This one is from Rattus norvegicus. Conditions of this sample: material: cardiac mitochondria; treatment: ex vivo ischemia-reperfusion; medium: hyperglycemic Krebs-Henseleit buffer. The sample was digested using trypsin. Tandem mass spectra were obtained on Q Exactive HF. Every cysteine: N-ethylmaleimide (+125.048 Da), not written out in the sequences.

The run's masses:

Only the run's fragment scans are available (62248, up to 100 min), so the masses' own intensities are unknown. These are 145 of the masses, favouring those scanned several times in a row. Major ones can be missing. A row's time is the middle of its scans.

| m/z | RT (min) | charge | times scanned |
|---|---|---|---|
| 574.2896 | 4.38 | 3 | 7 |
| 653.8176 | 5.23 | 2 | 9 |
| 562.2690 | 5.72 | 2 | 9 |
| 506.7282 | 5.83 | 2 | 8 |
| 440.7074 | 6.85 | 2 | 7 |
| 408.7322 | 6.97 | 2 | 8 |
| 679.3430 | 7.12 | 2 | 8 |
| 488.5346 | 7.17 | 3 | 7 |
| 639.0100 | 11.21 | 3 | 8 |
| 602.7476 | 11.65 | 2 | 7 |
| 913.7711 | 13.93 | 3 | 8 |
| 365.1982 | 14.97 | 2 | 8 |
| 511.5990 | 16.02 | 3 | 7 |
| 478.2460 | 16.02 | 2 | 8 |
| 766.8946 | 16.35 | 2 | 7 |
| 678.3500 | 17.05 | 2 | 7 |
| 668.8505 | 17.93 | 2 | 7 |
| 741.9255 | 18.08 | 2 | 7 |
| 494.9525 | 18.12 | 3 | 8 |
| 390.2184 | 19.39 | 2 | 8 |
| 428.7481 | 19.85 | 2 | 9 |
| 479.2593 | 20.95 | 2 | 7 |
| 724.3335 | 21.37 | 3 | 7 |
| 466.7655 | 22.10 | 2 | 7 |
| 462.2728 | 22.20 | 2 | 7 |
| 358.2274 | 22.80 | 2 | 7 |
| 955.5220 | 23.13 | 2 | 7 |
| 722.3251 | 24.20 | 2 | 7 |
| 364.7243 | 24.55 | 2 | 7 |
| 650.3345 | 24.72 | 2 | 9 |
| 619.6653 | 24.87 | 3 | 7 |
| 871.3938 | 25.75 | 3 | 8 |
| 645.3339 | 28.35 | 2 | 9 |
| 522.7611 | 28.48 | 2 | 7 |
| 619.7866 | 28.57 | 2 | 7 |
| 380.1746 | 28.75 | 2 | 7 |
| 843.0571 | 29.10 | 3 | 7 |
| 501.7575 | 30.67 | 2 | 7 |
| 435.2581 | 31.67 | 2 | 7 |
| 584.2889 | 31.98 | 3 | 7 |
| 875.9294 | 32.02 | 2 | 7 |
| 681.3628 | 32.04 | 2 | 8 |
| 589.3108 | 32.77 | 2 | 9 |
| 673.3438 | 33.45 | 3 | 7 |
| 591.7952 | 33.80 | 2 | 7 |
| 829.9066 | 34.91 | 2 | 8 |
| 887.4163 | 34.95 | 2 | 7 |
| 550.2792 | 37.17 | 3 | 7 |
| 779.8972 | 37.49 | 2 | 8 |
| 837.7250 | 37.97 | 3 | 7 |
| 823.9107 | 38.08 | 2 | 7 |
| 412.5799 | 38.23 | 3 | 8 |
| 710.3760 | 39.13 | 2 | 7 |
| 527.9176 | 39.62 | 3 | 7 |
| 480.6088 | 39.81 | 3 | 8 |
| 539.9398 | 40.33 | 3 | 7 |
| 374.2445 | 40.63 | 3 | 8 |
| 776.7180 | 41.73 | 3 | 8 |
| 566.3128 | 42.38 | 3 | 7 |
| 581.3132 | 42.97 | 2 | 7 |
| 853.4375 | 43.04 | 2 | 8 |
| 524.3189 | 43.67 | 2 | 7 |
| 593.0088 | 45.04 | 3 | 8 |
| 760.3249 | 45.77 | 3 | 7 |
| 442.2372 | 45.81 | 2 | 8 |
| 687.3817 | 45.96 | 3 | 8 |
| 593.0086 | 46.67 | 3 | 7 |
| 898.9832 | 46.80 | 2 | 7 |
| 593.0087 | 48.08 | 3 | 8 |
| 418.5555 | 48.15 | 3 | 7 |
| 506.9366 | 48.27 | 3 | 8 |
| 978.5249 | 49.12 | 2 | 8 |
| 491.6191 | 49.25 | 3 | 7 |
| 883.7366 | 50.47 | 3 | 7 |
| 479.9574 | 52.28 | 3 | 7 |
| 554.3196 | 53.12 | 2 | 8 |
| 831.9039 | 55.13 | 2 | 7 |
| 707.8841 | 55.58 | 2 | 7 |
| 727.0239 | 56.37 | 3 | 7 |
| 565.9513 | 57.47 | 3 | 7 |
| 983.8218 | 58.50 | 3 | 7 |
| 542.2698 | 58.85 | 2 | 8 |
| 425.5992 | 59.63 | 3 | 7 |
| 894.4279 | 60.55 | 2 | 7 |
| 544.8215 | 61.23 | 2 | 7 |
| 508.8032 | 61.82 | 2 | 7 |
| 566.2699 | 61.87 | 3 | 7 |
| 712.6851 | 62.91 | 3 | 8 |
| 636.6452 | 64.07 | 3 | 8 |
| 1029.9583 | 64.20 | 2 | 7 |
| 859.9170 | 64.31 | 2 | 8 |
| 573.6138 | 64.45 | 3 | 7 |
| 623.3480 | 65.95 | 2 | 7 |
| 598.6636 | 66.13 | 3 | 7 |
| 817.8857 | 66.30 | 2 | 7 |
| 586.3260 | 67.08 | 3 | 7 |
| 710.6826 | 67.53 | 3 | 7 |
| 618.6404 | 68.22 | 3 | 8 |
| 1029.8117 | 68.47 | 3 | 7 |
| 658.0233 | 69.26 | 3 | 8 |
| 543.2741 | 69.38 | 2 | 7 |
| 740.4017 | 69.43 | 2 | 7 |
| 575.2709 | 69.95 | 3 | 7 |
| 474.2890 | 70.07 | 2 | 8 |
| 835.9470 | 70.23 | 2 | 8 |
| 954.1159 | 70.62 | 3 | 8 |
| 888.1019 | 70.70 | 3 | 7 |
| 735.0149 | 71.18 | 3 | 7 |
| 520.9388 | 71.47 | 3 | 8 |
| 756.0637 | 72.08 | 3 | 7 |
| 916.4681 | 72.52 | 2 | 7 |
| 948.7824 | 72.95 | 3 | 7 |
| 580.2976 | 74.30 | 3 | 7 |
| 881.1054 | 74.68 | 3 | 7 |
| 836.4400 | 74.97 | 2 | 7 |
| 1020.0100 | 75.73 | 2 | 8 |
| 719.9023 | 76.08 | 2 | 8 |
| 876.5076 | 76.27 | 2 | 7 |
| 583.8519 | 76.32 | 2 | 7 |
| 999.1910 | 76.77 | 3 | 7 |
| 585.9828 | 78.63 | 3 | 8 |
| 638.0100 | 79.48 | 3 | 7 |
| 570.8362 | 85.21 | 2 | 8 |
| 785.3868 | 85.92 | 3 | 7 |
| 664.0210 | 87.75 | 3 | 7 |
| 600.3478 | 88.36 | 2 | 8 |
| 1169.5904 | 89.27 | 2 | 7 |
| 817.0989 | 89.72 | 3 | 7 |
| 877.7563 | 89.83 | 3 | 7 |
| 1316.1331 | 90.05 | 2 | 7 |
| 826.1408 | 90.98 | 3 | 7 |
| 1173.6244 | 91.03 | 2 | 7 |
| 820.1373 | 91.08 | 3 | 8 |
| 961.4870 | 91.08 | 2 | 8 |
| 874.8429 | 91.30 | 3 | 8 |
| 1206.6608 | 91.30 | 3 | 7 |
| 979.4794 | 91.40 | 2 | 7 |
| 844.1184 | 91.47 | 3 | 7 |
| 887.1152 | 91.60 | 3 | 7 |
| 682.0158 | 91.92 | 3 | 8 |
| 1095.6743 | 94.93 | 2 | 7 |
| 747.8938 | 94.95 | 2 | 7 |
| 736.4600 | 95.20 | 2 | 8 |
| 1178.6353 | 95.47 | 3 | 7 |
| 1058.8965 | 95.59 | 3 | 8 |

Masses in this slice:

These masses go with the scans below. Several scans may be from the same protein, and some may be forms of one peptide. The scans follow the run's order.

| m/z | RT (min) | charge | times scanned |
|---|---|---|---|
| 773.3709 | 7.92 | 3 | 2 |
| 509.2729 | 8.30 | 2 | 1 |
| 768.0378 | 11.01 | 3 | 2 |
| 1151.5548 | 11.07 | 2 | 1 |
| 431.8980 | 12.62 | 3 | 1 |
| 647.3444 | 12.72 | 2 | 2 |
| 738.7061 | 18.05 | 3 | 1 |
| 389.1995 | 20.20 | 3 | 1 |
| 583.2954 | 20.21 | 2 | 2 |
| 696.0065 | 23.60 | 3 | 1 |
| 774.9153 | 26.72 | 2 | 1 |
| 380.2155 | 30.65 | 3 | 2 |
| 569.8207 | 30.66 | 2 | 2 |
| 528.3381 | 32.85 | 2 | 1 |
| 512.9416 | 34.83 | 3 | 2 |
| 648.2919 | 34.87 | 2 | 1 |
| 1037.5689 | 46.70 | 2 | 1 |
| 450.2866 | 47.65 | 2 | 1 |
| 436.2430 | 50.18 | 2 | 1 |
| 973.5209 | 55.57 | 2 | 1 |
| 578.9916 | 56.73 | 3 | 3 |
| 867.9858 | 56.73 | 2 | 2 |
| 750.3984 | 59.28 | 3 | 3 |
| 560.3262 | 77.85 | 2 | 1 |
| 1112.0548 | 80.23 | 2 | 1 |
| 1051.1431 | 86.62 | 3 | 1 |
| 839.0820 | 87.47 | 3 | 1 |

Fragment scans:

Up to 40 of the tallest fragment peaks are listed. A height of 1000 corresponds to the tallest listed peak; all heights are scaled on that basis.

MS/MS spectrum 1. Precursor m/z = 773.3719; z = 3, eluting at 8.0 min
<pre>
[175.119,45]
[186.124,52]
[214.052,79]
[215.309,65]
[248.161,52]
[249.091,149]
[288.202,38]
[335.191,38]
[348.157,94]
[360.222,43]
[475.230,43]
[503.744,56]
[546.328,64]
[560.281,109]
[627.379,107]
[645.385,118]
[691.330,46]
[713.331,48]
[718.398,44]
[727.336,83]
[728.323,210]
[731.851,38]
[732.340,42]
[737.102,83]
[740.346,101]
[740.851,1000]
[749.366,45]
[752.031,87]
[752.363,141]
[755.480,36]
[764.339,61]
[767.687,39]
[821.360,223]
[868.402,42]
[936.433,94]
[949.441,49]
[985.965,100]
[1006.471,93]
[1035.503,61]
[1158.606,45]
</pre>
Identified fragments: internal GK at 186.124, y_2 at 248.161, b_2 at 249.091, y_3 at 335.191, b_3 at 348.157, y_9^2 at 475.230, y_10^2 at 503.744, y_11^2 at 560.281, b_6 at 713.331, b_13-NH3^2 at 740.851, b_13^2 at 749.366, precursor-CH4SO^3 at 752.031, precursor-CH4SO^3 M+1 at 752.363, y_7 at 764.339, precursor-NH3^3 at 767.687, y_8 at 821.360, y_17^2 at 936.433, y_9 at 949.441, y_18^2 at 985.965, y_10 at 1006.471, y_19^2 at 1035.503
Suggested sequence: TM(ox)VVHEKQDDLGKGGNEESTK
Estimated confidence: 0.99
From: Superoxide dismutase [Cu-Zn] (Sod1, P07632)

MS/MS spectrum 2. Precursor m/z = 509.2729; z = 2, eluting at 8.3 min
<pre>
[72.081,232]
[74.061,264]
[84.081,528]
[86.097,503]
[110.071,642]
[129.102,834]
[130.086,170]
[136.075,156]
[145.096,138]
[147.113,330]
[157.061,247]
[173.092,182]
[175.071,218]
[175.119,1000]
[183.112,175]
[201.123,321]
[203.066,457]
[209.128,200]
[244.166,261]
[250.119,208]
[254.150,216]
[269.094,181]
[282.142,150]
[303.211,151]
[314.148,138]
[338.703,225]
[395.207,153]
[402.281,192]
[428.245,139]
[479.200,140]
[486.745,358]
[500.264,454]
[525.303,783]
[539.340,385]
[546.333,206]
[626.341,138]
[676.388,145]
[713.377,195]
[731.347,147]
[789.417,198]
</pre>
Identified fragments: V immonium at 72.081, K-NH3 immonium at 84.081, L/I immonium at 86.097, H immonium at 110.071, y_1 at 175.119, y_2 at 303.211, a_2 at 314.148, y_5^2 at 338.703, y_3 at 402.281, b_3 at 479.200, precursor-H2O^2 at 500.264, y_4 at 539.340, y_5 at 676.388
Suggested sequence: CIHHVKR
Estimated confidence: 0.98
From: Cysteine desulfurase (Nfs1, Q99P39)

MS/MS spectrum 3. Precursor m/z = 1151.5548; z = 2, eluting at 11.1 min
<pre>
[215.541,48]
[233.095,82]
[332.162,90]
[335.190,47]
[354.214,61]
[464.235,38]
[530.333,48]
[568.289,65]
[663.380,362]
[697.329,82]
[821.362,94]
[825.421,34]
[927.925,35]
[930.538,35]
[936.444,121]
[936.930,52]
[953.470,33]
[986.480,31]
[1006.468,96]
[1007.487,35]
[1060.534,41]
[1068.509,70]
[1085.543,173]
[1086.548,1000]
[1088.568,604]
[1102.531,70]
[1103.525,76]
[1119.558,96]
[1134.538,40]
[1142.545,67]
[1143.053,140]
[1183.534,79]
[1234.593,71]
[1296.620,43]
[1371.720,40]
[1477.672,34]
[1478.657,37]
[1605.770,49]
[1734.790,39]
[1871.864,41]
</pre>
Relative to scan 1, this peptide measures about 16.00 Da lighter. Recurring here: that scan's y_3, y_8, y_10 and y_17^2. Shifted by that mass: scan 1's b_2 to 233.095, b_3 to 332.162, b_6 to 697.329.
Identified fragments: b_2 at 233.095, b_3 at 332.162, y_3 at 335.190, y_4 at 464.235, b_5 at 568.289, b_6 at 697.329, y_8 at 821.362, b_7 at 825.421, y_17-NH3^2 at 927.925, y_17^2 at 936.444, b_8 at 953.470, y_10 at 1006.468, b_9 at 1068.509, y_11-NH3 at 1102.531, y_11-NH3 M+1 at 1103.525, y_11 at 1119.558, precursor-H2O^2 at 1142.545, precursor-NH3^2 at 1143.053, b_10 at 1183.534, y_12 at 1234.593, b_11 at 1296.620, y_14 at 1477.672, y_15 at 1605.770, y_16 at 1734.790, y_17 at 1871.864
Suggested sequence: TMVVHEKQDDLGKGGNEESTK
Estimated confidence: 0.99
From: Superoxide dismutase [Cu-Zn] (Sod1, P07632)

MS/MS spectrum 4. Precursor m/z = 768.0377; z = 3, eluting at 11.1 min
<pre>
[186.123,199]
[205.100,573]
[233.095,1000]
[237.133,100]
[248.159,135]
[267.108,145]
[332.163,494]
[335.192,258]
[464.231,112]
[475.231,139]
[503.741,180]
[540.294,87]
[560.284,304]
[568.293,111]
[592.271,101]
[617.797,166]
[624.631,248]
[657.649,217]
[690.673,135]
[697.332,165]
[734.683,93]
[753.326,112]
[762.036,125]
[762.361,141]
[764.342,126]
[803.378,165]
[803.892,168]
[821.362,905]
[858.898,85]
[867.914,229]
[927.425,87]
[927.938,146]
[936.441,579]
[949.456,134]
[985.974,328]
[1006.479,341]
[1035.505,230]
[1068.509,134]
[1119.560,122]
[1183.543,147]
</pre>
The same neutral mass as scan 3, at another charge and at about the same time. Shared peaks include that scan's b_9, b_10, y_3, y_4, y_8, y_10, y_11 and y_17^2.
Identified fragments: internal GK at 186.123, a_2 at 205.100, b_2 at 233.095, internal VH at 237.133, y_2 at 248.159, internal HE at 267.108, b_3 at 332.163, y_3 at 335.192, y_4 at 464.231, y_9^2 at 475.231, y_10^2 at 503.741, a_5 at 540.294, y_11^2 at 560.284, b_5 at 568.293, b_10^2 at 592.271, y_12^2 at 617.797, y_18^3 at 657.649, y_19^3 at 690.673, b_6 at 697.332, precursor-H2O^3 at 762.036, precursor-NH3^3 at 762.361, y_7 at 764.342, y_15^2 at 803.378, y_8 at 821.362, y_16-H2O^2 at 858.898, y_16^2 at 867.914, y_17-H2O^2 at 927.425, y_17^2 at 936.441, y_9 at 949.456, y_18^2 at 985.974, y_10 at 1006.479, y_19^2 at 1035.505, b_9 at 1068.509, y_11 at 1119.560, b_10 at 1183.543
Suggested sequence: TMVVHEKQDDLGKGGNEESTK
Estimated confidence: 0.99
From: Superoxide dismutase [Cu-Zn] (Sod1, P07632)

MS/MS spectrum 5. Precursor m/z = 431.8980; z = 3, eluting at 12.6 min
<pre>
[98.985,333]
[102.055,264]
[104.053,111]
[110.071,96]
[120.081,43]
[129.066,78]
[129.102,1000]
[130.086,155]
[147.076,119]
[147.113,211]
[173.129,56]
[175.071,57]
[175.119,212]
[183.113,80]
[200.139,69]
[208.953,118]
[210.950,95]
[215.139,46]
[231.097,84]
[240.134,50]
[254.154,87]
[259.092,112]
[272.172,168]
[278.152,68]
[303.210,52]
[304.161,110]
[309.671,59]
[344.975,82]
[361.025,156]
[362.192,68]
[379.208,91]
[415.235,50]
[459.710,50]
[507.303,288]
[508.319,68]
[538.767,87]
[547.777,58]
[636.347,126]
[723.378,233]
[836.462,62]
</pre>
Identified fragments: E immonium at 102.055, F immonium at 120.081, y_1-H2O at 129.102, y_1-NH3 at 130.086, y_1 at 147.113, b_2-NH3 at 183.113, b_2 at 200.139, y_4^2 at 254.154, y_2 at 303.210, y_5-H2O^2 at 309.671, y_6^2 at 362.192, y_4 at 507.303, y_9-H2O^2 at 538.767, y_9^2 at 547.777, y_5 at 636.347, y_6 at 723.378, y_7 at 836.462
Suggested sequence: AKEELSEGFRK
Estimated confidence: 0.99
From: Trimeric intracellular cation channel type A (Tmem38a, A6ZIQ8)

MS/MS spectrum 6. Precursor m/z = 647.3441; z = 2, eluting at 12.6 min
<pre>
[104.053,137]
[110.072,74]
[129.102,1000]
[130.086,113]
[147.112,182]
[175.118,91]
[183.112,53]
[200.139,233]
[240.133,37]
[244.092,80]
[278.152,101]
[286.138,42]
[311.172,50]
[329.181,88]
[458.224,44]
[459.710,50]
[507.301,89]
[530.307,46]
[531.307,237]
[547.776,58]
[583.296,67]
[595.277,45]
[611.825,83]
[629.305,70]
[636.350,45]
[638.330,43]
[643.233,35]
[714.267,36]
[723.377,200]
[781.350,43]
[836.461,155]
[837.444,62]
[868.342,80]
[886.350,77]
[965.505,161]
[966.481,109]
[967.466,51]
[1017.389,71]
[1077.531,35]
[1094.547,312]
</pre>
The same neutral mass as scan 5, at another charge and at about the same time. Shared peaks include that scan's b_2, y_1, y_4, y_5, y_6, y_7 and y_9^2.
Identified fragments: y_1-H2O at 129.102, y_1-NH3 at 130.086, y_1 at 147.112, b_2-NH3 at 183.112, b_2 at 200.139, b_3-H2O at 311.172, b_3 at 329.181, b_4 at 458.224, y_4 at 507.301, y_9^2 at 547.776, y_10^2 at 611.825, y_5 at 636.350, y_6 at 723.377, y_7 at 836.461, y_8 at 965.505, y_9 at 1094.547
Suggested sequence: AKEELSEGFRK
Estimated confidence: 0.99
From: Trimeric intracellular cation channel type A (Tmem38a, A6ZIQ8)
Probable co-eluting peptide: SSSDHEATAMMK (2+), giving y_2 at 278.152, b_6 at 643.233, b_7 at 714.267, b_9 at 886.350, b_10 at 1017.389

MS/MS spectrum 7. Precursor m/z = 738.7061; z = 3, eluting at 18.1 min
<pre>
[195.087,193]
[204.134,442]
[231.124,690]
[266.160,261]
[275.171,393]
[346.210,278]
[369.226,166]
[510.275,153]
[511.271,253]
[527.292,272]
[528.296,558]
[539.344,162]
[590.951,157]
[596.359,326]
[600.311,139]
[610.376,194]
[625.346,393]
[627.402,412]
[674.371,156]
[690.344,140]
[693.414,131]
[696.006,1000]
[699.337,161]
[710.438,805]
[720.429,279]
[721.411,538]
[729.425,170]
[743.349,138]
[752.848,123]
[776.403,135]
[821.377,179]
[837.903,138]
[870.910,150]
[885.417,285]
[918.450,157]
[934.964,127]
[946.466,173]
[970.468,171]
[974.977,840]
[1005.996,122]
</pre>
Identified fragments: y_2 at 204.134, b_2 at 266.160, y_3 at 275.171, y_4 at 346.210, y_21^3 at 696.006, y_8 at 729.425, b_14^2 at 743.349, y_15^2 at 776.403, b_17^2 at 885.417, b_18^2 at 934.964, y_19^2 at 946.466, b_19^2 at 970.468, y_20^2 at 974.977, b_20^2 at 1005.996
Suggested sequence: KHGGPADEERHVGDLGNVAAGK
Estimated confidence: 0.90
From: Superoxide dismutase [Cu-Zn] (Sod1, P07632)

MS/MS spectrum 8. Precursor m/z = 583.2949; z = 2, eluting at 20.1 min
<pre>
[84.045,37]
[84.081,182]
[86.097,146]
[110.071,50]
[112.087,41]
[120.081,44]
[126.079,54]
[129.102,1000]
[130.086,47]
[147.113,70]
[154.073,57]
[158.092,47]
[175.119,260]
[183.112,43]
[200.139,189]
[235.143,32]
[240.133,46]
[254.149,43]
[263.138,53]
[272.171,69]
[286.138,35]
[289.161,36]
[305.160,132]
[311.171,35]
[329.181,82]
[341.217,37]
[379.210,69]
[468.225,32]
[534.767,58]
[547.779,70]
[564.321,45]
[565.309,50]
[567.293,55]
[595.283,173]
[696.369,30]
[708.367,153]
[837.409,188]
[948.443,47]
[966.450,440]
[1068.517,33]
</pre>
Relative to scan 5, the neutral mass is about 128.10 Da lighter. Shared peaks include that scan's b_2. Shifted by that mass: scan 5's y_2 to 175.119 (y_1 here), y_4 to 379.210 (y_3 here), y_6 to 595.283 (y_5 here), y_7 to 708.367 (y_6 here).
Identified fragments: E-H2O immonium at 84.045, K-NH3 immonium at 84.081, L/I immonium at 86.097, R-NH3 immonium at 112.087, F immonium at 120.081, y_1-NH3 at 158.092, y_1 at 175.119, b_2-NH3 at 183.112, b_2 at 200.139, y_2-NH3 at 305.160, b_3-H2O at 311.171, b_3 at 329.181, y_3 at 379.210, y_9^2 at 547.779, y_5 at 595.283, y_6 at 708.367, y_7 at 837.409, y_8-H2O at 948.443, y_8 at 966.450
Suggested sequence: AKEELSEGFR
Estimated confidence: 0.99
From: Trimeric intracellular cation channel type A (Tmem38a, A6ZIQ8)

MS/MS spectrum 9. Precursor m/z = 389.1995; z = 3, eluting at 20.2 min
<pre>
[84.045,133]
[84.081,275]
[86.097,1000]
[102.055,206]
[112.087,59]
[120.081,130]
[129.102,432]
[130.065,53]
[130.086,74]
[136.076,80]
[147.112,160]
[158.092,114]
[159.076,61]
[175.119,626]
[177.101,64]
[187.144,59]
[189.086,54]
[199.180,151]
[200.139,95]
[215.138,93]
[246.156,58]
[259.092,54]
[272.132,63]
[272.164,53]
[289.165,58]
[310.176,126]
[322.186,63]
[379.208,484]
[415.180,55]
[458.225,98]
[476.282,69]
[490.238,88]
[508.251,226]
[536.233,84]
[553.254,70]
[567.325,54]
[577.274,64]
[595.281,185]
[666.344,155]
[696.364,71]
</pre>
Same neutral mass as scan 8, in a different charge state and at about the same time. The peaks in common include that scan's b_2, y_1, y_3 and y_5.
Identified fragments: E-H2O immonium at 84.045, K-NH3 immonium at 84.081, L/I immonium at 86.097, E immonium at 102.055, R-NH3 immonium at 112.087, F immonium at 120.081, y_1-NH3 at 158.092, y_1 at 175.119, b_2 at 200.139, internal EE at 259.092, y_2 at 322.186, y_3 at 379.208, b_4 at 458.225, y_4-H2O at 490.238, y_4 at 508.251, y_5-H2O at 577.274, y_5 at 595.281
Suggested sequence: AKEELSEGFR
Estimated confidence: 0.98
From: Trimeric intracellular cation channel type A (Tmem38a, A6ZIQ8)

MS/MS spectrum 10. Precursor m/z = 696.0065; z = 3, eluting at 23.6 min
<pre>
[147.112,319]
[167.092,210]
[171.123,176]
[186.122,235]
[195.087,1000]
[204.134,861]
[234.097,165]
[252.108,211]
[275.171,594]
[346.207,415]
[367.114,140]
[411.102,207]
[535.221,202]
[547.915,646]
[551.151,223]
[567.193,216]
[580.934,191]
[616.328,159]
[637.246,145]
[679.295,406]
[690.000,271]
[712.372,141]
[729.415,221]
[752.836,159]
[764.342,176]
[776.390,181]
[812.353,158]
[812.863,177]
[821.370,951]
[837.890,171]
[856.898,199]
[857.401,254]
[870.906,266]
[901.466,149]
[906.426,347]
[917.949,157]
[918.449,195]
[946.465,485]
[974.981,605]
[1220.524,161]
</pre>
Compared with scan 7, the neutral mass is about 128.10 Da lighter. The peaks in common include scan 7's y_2, y_3, y_4, y_8, y_15^2, y_19^2 and y_20^2. Shifted by that mass, divided by the ion's charge: scan 7's b_14^2 to 679.295 (b_13^2 here), b_17^2 to 821.370 (b_16^2 here), b_18^2 to 870.906 (b_17^2 here), b_19^2 to 906.426 (b_18^2 here).
Identified fragments: y_1 at 147.112, a_2 at 167.092, y_2-H2O at 186.122, b_2 at 195.087, y_2 at 204.134, b_3-H2O at 234.097, b_3 at 252.108, y_3 at 275.171, y_4 at 346.207, b_6 at 535.221, b_13^2 at 679.295, precursor-H2O^3 at 690.000, y_8 at 729.415, b_15^2 at 764.342, y_15^2 at 776.390, b_16-H2O^2 at 812.353, b_16-NH3^2 at 812.863, b_16^2 at 821.370, b_17^2 at 870.906, y_10 at 901.466, b_18^2 at 906.426, y_18^2 at 917.949, y_18^2 M+1 at 918.449, y_19^2 at 946.465, y_20^2 at 974.981
Suggested sequence: HGGPADEERHVGDLGNVAAGK
Estimated confidence: 0.99
From: Superoxide dismutase [Cu-Zn] (Sod1, P07632)

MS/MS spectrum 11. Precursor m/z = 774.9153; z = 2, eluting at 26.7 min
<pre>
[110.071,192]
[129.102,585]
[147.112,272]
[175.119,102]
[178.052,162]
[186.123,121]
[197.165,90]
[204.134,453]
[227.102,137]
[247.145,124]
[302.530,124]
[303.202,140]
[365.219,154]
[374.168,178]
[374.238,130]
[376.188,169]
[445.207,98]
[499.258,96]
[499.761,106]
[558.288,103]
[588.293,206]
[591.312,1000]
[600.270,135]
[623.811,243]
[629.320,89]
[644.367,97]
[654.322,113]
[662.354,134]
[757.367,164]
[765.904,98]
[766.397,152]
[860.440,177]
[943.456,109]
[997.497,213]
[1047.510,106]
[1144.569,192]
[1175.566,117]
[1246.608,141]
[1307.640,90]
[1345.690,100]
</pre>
Identified fragments: H immonium at 110.071, y_1-H2O at 129.102, y_1 at 147.112, y_2-H2O at 186.123, y_2 at 204.134, y_3 at 303.202, y_4 at 374.238, y_10^2 at 499.258, y_10^2 M+1 at 499.761, b_10^2 at 588.293, b_11^2 at 623.811, y_7 at 644.367, y_12^2 at 654.322, precursor-H2O^2 at 765.904, precursor-NH3^2 at 766.397, y_9 at 860.440, y_10 at 997.497, b_9 at 1047.510, y_11 at 1144.569, b_10 at 1175.566, b_11 at 1246.608, y_12 at 1307.640, b_12 at 1345.690
Suggested sequence: KLYFHTDAAQAVGK
Estimated confidence: 0.99
From: Cysteine desulfurase (Nfs1, Q99P39)

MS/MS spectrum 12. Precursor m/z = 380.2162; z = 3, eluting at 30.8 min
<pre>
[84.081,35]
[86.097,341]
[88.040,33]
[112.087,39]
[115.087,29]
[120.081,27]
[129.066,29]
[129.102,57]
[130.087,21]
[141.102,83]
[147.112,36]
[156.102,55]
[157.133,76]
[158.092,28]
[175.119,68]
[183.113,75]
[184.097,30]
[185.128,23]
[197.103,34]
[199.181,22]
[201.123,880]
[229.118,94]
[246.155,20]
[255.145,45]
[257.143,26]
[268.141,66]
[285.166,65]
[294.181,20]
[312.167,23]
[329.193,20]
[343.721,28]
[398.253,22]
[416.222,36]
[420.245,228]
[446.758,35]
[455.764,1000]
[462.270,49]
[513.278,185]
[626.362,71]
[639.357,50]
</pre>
Identified fragments: L/I immonium at 86.097, a_1 at 88.040, R-NH3 immonium at 112.087, internal AG at 129.066, internal LA-CO at 157.133, y_1-NH3 at 158.092, y_1 at 175.119, internal LA at 185.128, a_2 at 201.123, b_2 at 229.118, y_2-NH3 at 255.145, b_5^2 at 257.143, internal AGR at 285.166, y_3-NH3 at 312.167, y_3 at 329.193, internal LAGR at 398.253, y_4 at 416.222, y_8^2 at 420.245, y_9-H2O^2 at 446.758, y_9^2 at 455.764, b_5 at 513.278, b_6 at 626.362
Suggested sequence: DLAGRLPSGPR
Estimated confidence: 0.99
From: Prohibitin-2 (Phb2, Q5XIH7)

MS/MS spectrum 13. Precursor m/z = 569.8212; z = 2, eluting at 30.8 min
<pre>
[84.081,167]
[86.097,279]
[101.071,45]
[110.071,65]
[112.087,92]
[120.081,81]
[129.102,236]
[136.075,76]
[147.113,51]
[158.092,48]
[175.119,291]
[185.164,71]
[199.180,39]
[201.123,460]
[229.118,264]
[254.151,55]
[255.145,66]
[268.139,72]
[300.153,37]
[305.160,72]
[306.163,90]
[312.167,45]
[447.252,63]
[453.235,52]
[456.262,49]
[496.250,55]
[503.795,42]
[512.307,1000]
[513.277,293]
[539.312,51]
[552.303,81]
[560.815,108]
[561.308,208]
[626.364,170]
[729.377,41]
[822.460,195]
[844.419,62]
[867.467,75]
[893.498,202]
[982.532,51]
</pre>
Same neutral mass as scan 12, in a different charge state and at about the same time. Recurring here: scan 12's b_2, b_5, b_6 and y_1.
Identified fragments: L/I immonium at 86.097, R-NH3 immonium at 112.087, y_1-NH3 at 158.092, y_1 at 175.119, a_2 at 201.123, b_2 at 229.118, y_2-NH3 at 255.145, b_3 at 300.153, y_3-NH3 at 312.167, y_9-NH3^2 at 447.252, b_5-NH3 at 496.250, y_10-NH3^2 at 503.795, y_10^2 at 512.307, b_5 at 513.277, precursor-H2O^2 at 560.815, precursor-NH3^2 at 561.308, b_6 at 626.364, y_8-NH3 at 822.460, b_9 at 867.467, y_9-NH3 at 893.498
Suggested sequence: DLAGRLPSGPR
Estimated confidence: 0.99
From: Prohibitin-2 (Phb2, Q5XIH7)

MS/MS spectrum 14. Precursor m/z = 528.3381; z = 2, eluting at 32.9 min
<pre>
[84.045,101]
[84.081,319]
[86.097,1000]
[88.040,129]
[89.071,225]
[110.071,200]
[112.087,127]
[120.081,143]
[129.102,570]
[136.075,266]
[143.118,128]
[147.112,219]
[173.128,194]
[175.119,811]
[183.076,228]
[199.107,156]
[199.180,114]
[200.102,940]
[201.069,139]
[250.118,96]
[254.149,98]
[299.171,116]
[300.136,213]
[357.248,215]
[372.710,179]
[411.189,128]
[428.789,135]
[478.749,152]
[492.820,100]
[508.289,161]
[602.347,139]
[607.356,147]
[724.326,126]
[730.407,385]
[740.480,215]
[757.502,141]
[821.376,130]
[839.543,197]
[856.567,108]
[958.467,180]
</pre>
Identified fragments: Q-NH3 immonium at 84.045, L/I immonium at 86.097, R-NH3 immonium at 112.087, y_1 at 175.119, b_2-NH3 at 183.076, b_2 at 200.102, b_3 at 299.171, y_7^2 at 428.789, y_8^2 at 492.820, y_6-NH3 at 740.480, y_6 at 757.502, y_7-NH3 at 839.543, y_7 at 856.567
Suggested sequence: AQVSLLIRR
Estimated confidence: 0.99
From: Prohibitin-2 (Phb2, Q5XIH7)
Probable co-eluting peptide: VCGASASPLK (2+), giving y_1 at 147.112, y_3 at 357.248, y_6 at 602.347, y_8 at 730.407, y_9 at 958.467

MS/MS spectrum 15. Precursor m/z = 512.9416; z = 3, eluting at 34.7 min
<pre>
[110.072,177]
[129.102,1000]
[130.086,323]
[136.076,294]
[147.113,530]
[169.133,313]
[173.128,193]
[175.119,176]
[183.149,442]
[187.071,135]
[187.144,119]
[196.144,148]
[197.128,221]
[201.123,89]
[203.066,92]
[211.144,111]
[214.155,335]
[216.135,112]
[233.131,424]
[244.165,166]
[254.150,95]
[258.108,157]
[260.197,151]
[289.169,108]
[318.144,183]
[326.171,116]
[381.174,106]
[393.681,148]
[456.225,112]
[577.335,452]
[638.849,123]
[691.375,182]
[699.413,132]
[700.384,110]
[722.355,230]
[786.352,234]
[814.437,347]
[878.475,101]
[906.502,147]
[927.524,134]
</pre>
Identified fragments: y_1-H2O at 129.102, y_1-NH3 at 130.086, Y immonium at 136.076, y_1 at 147.113, b_2-CH4SO at 197.128, a_2 at 233.131, b_3-CH4SO at 254.150, internal GEA at 258.108, y_2 at 260.197, y_5^2 at 289.169, b_3 at 318.144, y_5 at 577.335, y_12^2 at 638.849, y_6 at 691.375, y_8 at 906.502
Suggested sequence: M(ox)LGEALSKNPGYIK
Estimated confidence: 0.99
From: Prohibitin-2 (Phb2, Q5XIH7)

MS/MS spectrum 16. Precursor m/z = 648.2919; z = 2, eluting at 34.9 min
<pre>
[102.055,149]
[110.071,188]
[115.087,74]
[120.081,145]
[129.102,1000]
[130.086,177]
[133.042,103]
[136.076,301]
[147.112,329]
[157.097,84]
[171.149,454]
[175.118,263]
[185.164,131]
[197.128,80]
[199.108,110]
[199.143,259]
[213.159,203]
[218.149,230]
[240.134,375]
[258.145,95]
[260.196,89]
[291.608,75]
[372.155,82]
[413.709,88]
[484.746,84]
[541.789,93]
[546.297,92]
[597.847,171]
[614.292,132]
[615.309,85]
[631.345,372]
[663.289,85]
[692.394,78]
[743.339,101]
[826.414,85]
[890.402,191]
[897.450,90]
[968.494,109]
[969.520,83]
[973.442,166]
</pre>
Identified fragments: -
Suggested sequence: no peptide assigned

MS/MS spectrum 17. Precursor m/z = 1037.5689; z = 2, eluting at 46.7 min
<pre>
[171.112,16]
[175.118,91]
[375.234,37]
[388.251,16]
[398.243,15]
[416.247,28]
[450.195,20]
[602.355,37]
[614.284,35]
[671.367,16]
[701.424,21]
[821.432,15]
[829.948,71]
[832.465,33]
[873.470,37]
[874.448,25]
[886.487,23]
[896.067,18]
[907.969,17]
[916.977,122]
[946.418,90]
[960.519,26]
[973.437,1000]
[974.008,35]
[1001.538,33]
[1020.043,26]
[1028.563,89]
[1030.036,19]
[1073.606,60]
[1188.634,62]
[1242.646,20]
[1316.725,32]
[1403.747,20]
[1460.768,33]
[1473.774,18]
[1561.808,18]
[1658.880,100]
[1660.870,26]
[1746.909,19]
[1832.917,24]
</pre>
Identified fragments: y_1 at 175.118, y_3 at 375.234, a_4 at 388.251, b_4-H2O at 398.243, b_4 at 416.247, y_5 at 602.355, b_7 at 671.367, y_6 at 701.424, y_15-NH3^2 at 821.432, y_15^2 at 829.948, y_7 at 832.465, y_16^2 at 873.470, b_9 at 886.487, y_17-H2O^2 at 907.969, y_17^2 at 916.977, y_8 at 960.519, b_10 at 1001.538, precursor-H2O^2 at 1028.563, y_9 at 1073.606, y_10 at 1188.634, b_12 at 1242.646, y_11 at 1316.725, y_12 at 1403.747, y_13 at 1460.768, y_14 at 1561.808, y_15 at 1658.880, y_17 at 1832.917
Suggested sequence: KISSPTGSKDLQMVNISLR
Estimated confidence: 0.99
From: Prohibitin-2 (Phb2, Q5XIH7)

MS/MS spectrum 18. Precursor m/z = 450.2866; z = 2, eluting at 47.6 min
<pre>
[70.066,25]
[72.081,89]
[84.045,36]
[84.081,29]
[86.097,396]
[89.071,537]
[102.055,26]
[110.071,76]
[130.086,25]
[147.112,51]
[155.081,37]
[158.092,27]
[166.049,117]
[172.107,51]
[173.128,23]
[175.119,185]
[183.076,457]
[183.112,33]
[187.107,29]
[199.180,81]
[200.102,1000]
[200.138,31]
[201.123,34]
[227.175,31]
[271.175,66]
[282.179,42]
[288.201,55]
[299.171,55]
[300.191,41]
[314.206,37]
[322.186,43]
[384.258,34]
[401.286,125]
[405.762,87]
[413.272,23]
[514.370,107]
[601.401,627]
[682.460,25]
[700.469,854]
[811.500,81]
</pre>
Compared with scan 14, this peptide measures about 156.10 Da lighter. The peaks in common include that scan's b_2, b_3 and y_1. Shifted by that mass: that scan's y_6 to 601.401 (y_5 here), y_7 to 700.469 (y_6 here).
Identified fragments: V immonium at 72.081, Q-NH3 immonium at 84.045, L/I immonium at 86.097, y_1-NH3 at 158.092, a_2 at 172.107, internal SL-CO at 173.128, y_1 at 175.119, b_2-NH3 at 183.076, internal SL-H2O at 183.112, internal VS at 187.107, internal LL-CO at 199.180, b_2 at 200.102, internal SL at 201.123, internal LL at 227.175, a_3 at 271.175, internal VSL-H2O at 282.179, y_2 at 288.201, b_3 at 299.171, internal VSL at 300.191, internal SLL at 314.206, y_3-NH3 at 384.258, y_3 at 401.286, y_7-H2O^2 at 405.762, internal VSLL at 413.272, y_4 at 514.370, y_5 at 601.401, y_6-H2O at 682.460, y_6 at 700.469, y_7-NH3 at 811.500
Suggested sequence: AQVSLLIR
Estimated confidence: 0.95
From: Prohibitin-2 (Phb2, Q5XIH7)

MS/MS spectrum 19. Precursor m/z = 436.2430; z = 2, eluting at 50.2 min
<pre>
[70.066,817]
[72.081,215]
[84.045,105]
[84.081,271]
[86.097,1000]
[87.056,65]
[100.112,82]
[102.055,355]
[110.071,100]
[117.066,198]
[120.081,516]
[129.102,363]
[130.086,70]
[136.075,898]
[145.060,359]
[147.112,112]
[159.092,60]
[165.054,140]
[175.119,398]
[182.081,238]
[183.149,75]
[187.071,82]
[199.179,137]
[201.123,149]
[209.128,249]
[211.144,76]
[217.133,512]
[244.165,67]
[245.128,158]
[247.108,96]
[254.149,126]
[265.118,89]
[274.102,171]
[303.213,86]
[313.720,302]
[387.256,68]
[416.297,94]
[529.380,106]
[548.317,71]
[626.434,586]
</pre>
Identified fragments: -
Suggested sequence: none found

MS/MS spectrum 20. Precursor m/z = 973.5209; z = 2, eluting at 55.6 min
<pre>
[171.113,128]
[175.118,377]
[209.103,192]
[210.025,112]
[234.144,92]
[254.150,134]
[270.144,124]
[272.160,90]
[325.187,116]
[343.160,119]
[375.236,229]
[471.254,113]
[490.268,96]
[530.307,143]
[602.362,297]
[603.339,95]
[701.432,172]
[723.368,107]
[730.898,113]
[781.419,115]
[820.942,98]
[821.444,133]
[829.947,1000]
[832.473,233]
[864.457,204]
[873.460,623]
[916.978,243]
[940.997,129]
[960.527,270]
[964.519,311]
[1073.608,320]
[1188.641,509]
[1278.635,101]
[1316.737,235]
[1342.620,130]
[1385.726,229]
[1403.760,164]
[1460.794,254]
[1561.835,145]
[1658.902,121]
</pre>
Compared with scan 17, this peptide measures about 128.10 Da lighter. The peaks in common include that scan's y_11, y_12, y_13, y_14, y_15, y_15^2, y_16^2 and y_17^2.
Identified fragments: y_1 at 175.118, b_3-H2O at 270.144, internal SPTG at 343.160, y_3 at 375.236, internal PTGSK at 471.254, y_5 at 602.362, y_6 at 701.432, y_13^2 at 730.898, y_14^2 at 781.419, y_15-H2O^2 at 820.942, y_15-NH3^2 at 821.444, y_15^2 at 829.947, y_7 at 832.473, y_16-H2O^2 at 864.457, y_16^2 at 873.460, y_17^2 at 916.978, y_8 at 960.527, precursor-H2O^2 at 964.519, y_9 at 1073.608, y_10 at 1188.641, y_11 at 1316.737, y_12 at 1403.760, y_13 at 1460.794, y_14 at 1561.835, y_15 at 1658.902
Suggested sequence: ISSPTGSKDLQMVNISLR
Estimated confidence: 0.99
From: Prohibitin-2 (Phb2, Q5XIH7)

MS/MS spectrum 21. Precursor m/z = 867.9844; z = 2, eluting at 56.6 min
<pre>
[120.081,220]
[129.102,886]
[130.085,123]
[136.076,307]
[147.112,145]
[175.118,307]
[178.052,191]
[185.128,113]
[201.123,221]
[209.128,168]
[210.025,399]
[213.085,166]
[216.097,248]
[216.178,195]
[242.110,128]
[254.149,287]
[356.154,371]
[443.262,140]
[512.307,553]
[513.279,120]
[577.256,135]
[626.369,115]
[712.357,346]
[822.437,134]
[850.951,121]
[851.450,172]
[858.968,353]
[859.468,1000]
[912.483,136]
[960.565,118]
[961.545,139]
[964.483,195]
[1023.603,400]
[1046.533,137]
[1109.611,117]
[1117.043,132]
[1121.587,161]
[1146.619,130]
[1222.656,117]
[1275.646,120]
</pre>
Against scan 13, this peptide measures about 596.33 Da heavier. Recurring here: scan 13's y_1 and y_10^2. Moved by the same mass: scan 13's b_5 to 1109.611 (b_10 here).
Identified fragments: y_1 at 175.118, internal LA at 185.128, b_2 at 242.110, b_3 at 356.154, y_10^2 at 512.307, y_5 at 513.279, y_6 at 626.369, b_6 at 712.357, precursor-H2O^2 at 858.968, precursor-NH3^2 at 859.468, y_10 at 1023.603, b_10 at 1109.611, y_11-NH3 at 1121.587
Suggested sequence: (ac)-AQNLKDLAGRLPSGPR
Estimated confidence: 0.90
From: Prohibitin-2 (Phb2, Q5XIH7)

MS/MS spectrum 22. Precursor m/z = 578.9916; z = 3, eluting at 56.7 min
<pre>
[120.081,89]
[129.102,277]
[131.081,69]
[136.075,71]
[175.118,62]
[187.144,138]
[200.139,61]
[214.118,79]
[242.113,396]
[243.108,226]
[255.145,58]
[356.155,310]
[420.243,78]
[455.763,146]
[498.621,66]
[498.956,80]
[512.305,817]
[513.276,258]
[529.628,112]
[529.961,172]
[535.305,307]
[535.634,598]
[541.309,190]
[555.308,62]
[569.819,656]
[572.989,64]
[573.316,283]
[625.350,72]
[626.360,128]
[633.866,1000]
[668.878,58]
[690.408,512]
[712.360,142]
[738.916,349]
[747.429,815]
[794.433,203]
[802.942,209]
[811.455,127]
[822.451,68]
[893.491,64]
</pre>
Same neutral mass as scan 21, at another charge and at about the same time. Recurring here: that scan's b_2, b_3, b_6, y_1, y_5, y_6 and y_10^2.
Identified fragments: y_1 at 175.118, a_2 at 214.118, b_2 at 242.113, internal QN at 243.108, y_2-NH3 at 255.145, b_3 at 356.155, y_8^2 at 420.243, y_9^2 at 455.763, y_14^3 at 498.621, y_14^3 M+1 at 498.956, y_10^2 at 512.305, y_5 at 513.276, y_15^3 at 541.309, b_10^2 at 555.308, y_11^2 at 569.819, precursor-H2O^3 at 572.989, precursor-NH3^3 at 573.316, y_12-NH3^2 at 625.350, y_6 at 626.360, y_12^2 at 633.866, y_13^2 at 690.408, b_6 at 712.360, y_14-NH3^2 at 738.916, y_14^2 at 747.429, y_15-NH3^2 at 802.942, y_15^2 at 811.455, y_8-NH3 at 822.451, y_9-NH3 at 893.491
Suggested sequence: (ac)-AQNLKDLAGRLPSGPR
Estimated confidence: 0.99
From: Prohibitin-2 (Phb2, Q5XIH7)

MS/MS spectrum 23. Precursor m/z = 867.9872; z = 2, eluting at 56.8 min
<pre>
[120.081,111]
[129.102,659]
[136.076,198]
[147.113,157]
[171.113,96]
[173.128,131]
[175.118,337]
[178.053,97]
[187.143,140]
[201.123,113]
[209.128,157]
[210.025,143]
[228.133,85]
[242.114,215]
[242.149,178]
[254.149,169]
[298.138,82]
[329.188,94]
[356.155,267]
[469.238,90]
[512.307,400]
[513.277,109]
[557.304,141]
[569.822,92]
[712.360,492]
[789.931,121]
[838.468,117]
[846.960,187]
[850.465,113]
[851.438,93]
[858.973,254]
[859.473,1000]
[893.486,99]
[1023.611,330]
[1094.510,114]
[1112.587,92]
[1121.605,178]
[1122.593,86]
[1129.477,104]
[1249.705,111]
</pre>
Same precursor as scan 21 and at about the same time. Shared peaks include that scan's b_2, b_3, b_6, y_1, y_5, y_10 and y_10^2.
Identified fragments: y_1 at 175.118, internal NL at 228.133, b_2 at 242.114, internal LAG at 242.149, y_3 at 329.188, b_3 at 356.155, b_4 at 469.238, y_10^2 at 512.307, y_5 at 513.277, y_11^2 at 569.822, b_6 at 712.360, precursor-H2O^2 at 858.973, precursor-NH3^2 at 859.473, y_9-NH3 at 893.486, y_10 at 1023.611, y_11-NH3 at 1121.605, y_12-NH3 at 1249.705
Suggested sequence: (ac)-AQNLKDLAGRLPSGPR
Estimated confidence: 0.99
From: Prohibitin-2 (Phb2, Q5XIH7)

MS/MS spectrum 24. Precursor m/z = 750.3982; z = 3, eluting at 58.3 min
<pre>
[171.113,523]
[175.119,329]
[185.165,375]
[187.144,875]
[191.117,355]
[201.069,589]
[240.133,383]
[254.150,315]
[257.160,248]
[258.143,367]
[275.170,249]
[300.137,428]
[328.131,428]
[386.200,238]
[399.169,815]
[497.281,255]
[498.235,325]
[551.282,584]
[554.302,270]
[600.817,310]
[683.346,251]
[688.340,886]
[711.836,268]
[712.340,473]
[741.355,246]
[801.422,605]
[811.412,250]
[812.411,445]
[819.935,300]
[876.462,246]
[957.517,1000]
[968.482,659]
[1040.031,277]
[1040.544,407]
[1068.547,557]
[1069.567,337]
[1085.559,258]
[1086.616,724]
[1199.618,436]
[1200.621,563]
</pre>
Identified fragments: b_2 at 171.113, internal GPV at 254.150, y_2-H2O at 257.160, y_2-NH3 at 258.143, y_2 at 275.170, internal VC-CO at 300.137, internal VC at 328.131, y_3-H2O at 386.200, b_3 at 399.169, internal VIHF at 497.281, b_4 at 498.235, y_4 at 551.282, y_5 at 688.340, y_6 at 801.422, y_15-NH3^2 at 811.412, y_15^2 at 819.935, y_16^2 at 876.462, y_8 at 957.517, b_9 at 968.482, y_18^2 at 1040.031, y_9-NH3 at 1068.547, y_9 at 1085.559
Suggested sequence: AVCVLKGDGPVQGVIHFEQK
Estimated confidence: 0.99
From: Superoxide dismutase [Cu-Zn] (Sod1, P07632)

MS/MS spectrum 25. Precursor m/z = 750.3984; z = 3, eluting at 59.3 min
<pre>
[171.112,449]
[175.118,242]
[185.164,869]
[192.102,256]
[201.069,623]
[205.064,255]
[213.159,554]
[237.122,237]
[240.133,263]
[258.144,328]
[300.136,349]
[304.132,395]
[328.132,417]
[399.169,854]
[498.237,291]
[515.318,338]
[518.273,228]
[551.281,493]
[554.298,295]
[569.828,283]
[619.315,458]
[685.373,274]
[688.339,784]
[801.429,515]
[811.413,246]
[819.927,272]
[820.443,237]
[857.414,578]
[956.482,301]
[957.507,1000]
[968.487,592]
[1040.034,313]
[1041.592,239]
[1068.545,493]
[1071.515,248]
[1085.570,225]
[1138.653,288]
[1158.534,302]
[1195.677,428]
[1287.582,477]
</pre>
The same precursor as scan 24. Shared peaks include scan 24's b_9, y_4, y_5, y_6, y_8, y_9, y_15^2 and y_18^2.
Identified fragments: b_2 at 171.112, internal VL-CO at 185.164, internal VL at 213.159, y_2-NH3 at 258.144, internal VC-CO at 300.136, internal VC at 328.132, b_3 at 399.169, b_4 at 498.237, y_4 at 551.281, y_5 at 688.339, y_6 at 801.429, y_15-NH3^2 at 811.413, y_15^2 at 819.927, y_8 at 957.507, b_9 at 968.487, y_18^2 at 1040.034, y_9-NH3 at 1068.545, y_9 at 1085.570
Suggested sequence: AVCVLKGDGPVQGVIHFEQK
Estimated confidence: 0.99
From: Superoxide dismutase [Cu-Zn] (Sod1, P07632)

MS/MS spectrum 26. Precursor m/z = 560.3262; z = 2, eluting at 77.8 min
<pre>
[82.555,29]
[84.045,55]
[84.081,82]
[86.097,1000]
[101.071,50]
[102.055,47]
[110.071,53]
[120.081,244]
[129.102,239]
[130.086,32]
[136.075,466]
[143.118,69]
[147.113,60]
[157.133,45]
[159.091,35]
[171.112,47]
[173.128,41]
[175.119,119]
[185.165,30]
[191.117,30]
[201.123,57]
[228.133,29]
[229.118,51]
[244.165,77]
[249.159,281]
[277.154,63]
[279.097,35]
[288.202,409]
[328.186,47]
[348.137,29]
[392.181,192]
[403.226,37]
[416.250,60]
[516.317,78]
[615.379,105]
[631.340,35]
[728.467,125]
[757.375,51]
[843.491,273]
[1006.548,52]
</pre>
Identified fragments: L/I immonium at 86.097, Y immonium at 136.075, y_1 at 175.119, internal DL-CO at 201.123, internal DL at 229.118, a_2 at 249.159, b_2 at 277.154, internal YD at 279.097, y_2 at 288.202, internal DLV at 328.186, b_3 at 392.181, y_3 at 403.226, y_4 at 516.317, y_5 at 615.379, y_6 at 728.467, y_7 at 843.491, y_8 at 1006.548
Suggested sequence: LYDLVIDLR
Estimated confidence: 0.99
From: D-2-hydroxyglutarate dehydrogenase, mitochondrial (D2hgdh, P84850)

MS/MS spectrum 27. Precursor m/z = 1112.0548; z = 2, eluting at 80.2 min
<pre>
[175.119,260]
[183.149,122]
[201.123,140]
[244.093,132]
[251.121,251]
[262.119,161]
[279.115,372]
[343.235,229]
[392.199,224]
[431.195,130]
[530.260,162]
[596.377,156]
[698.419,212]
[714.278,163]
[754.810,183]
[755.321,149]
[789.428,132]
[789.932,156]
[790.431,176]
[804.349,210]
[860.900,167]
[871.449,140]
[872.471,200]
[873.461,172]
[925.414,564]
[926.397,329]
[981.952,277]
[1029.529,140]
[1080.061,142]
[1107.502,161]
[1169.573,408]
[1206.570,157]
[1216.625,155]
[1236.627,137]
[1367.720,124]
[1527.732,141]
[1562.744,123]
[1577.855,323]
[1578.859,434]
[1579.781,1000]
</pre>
Identified fragments: y_1 at 175.119, internal LDAM at 431.195, b_5 at 530.260, y_9 at 1107.502, y_10 at 1206.570, y_13-NH3 at 1562.744, y_13 at 1579.781
Suggested sequence: VLDAMLPYLVNYYGNPHSR picked at isotope +1
Estimated confidence: 0.80
From: Cysteine desulfurase (Nfs1, Q99P39), if the peptide is right

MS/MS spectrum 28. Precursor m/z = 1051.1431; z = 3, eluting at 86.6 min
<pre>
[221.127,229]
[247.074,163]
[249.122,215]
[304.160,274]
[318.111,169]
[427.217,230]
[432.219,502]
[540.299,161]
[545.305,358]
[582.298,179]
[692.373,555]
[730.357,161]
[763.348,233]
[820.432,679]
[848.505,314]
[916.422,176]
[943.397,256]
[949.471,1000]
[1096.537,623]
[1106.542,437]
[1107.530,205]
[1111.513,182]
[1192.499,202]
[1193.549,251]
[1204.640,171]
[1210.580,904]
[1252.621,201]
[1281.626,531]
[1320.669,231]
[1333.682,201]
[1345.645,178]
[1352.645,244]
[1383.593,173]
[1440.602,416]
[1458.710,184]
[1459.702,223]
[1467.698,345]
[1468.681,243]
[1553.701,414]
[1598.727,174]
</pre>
Identified fragments: a_2 at 221.127, internal MD at 247.074, b_2 at 249.122, y_2 at 304.160, internal MDA at 318.111, y_3 at 432.219, y_4 at 545.305, y_5 at 692.373, y_6 at 820.432, b_7 at 943.397, y_7 at 949.471, y_8 at 1096.537, y_9-NH3 at 1193.549, y_9 at 1210.580, y_10 at 1281.626, y_11 at 1352.645, b_11 at 1383.593, b_12 at 1440.602, y_12 at 1467.698, b_13 at 1553.701, y_13 at 1598.727
Suggested sequence: FTLDCTHPVEDGIMDAANFEQFLQER
Estimated confidence: 0.99
From: Large ribosomal subunit protein eL22 (Rpl22, P47198)

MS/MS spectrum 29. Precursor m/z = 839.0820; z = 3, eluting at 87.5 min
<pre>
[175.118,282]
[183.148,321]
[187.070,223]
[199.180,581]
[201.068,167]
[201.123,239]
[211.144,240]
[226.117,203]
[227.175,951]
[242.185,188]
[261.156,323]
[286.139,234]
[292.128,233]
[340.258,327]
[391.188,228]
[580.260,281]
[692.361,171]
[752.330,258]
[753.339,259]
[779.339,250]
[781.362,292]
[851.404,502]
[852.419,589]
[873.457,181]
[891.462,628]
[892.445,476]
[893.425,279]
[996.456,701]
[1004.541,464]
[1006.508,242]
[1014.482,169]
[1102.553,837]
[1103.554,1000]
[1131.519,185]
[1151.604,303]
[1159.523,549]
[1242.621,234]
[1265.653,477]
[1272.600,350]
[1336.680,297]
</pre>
Identified fragments: a_1 at 201.068, y_2 at 261.156, b_6^2 at 391.188, b_9^2 at 580.260, b_6 at 781.362, b_8 at 996.456, b_16^2 at 1014.482, a_9 at 1131.519, b_9 at 1159.523, y_10 at 1242.621, b_10 at 1272.600
Suggested sequence: CRAPEVSQYIYQVYDSILKN picked at isotope +1
Estimated confidence: 0.80
From: AP-2 complex subunit beta (Ap2b1, P62944), if the peptide is right

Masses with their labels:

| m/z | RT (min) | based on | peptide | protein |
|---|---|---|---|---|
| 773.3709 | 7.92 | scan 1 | TM(ox)VVHEKQDDLGKGGNEESTK | Sod1 |
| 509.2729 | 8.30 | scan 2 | CIHHVKR | Nfs1 |
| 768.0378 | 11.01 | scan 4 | TMVVHEKQDDLGKGGNEESTK | Sod1 |
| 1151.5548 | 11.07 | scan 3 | TMVVHEKQDDLGKGGNEESTK | Sod1 |
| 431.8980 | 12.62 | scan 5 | AKEELSEGFRK | Tmem38a |
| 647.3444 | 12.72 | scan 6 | AKEELSEGFRK | Tmem38a |
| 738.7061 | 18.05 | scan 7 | KHGGPADEERHVGDLGNVAAGK | Sod1 |
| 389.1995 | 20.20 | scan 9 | AKEELSEGFR | Tmem38a |
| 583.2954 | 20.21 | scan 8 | AKEELSEGFR | Tmem38a |
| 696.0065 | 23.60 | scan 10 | HGGPADEERHVGDLGNVAAGK | Sod1 |
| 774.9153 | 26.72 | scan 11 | KLYFHTDAAQAVGK | Nfs1 |
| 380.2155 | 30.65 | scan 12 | DLAGRLPSGPR | Phb2 |
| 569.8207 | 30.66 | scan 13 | DLAGRLPSGPR | Phb2 |
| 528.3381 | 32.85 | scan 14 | AQVSLLIRR | Phb2 |
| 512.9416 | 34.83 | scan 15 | M(ox)LGEALSKNPGYIK | Phb2 |
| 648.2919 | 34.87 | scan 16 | unassigned | - |
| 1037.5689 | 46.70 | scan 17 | KISSPTGSKDLQMVNISLR | Phb2 |
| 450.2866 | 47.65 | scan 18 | AQVSLLIR | Phb2 |
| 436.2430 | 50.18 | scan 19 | unassigned | - |
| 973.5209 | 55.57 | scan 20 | ISSPTGSKDLQMVNISLR | Phb2 |
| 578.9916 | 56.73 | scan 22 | (ac)-AQNLKDLAGRLPSGPR | Phb2 |
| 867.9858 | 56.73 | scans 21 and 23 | (ac)-AQNLKDLAGRLPSGPR | Phb2 |
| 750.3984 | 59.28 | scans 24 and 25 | AVCVLKGDGPVQGVIHFEQK | Sod1 |
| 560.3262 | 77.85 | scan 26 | LYDLVIDLR | D2hgdh |
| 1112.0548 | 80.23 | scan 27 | VLDAMLPYLVNYYGNPHSR picked at isotope +1 (uncertain) | Nfs1, if the peptide is right |
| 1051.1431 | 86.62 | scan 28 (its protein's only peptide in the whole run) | FTLDCTHPVEDGIMDAANFEQFLQER | Rpl22 (rests on one peptide) |
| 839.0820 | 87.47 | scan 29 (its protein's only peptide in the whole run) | CRAPEVSQYIYQVYDSILKN picked at isotope +1 (uncertain) | Ap2b1, if the peptide is right (rests on one peptide) |

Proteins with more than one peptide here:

- Scans 1, 3, 4, 7, 10, 24 and 25: 4 peptides of Superoxide dismutase [Cu-Zn] (Sod1, P07632). These scans cover residues 5-24, 71-92 and 117-137 of its 154 residues.
- Scans 2 and 11: 2 peptides of Cysteine desulfurase (Nfs1, Q99P39). These scans cover residues 220-233 and 420-426 of its 451 residues. Scan 27 may belong here too.
- Scans 5, 6, 8 and 9: 2 peptides of Trimeric intracellular cation channel type A (Tmem38a, A6ZIQ8). These scans cover residues 280-290 of its 297 residues.
- Scans 12, 13, 14, 15, 17, 18, 20, 21, 22 and 23: 7 peptides of Prohibitin-2 (Phb2, Q5XIH7). These scans cover residues 2-17, 89-107, 158-166 and 237-250 of its 299 residues.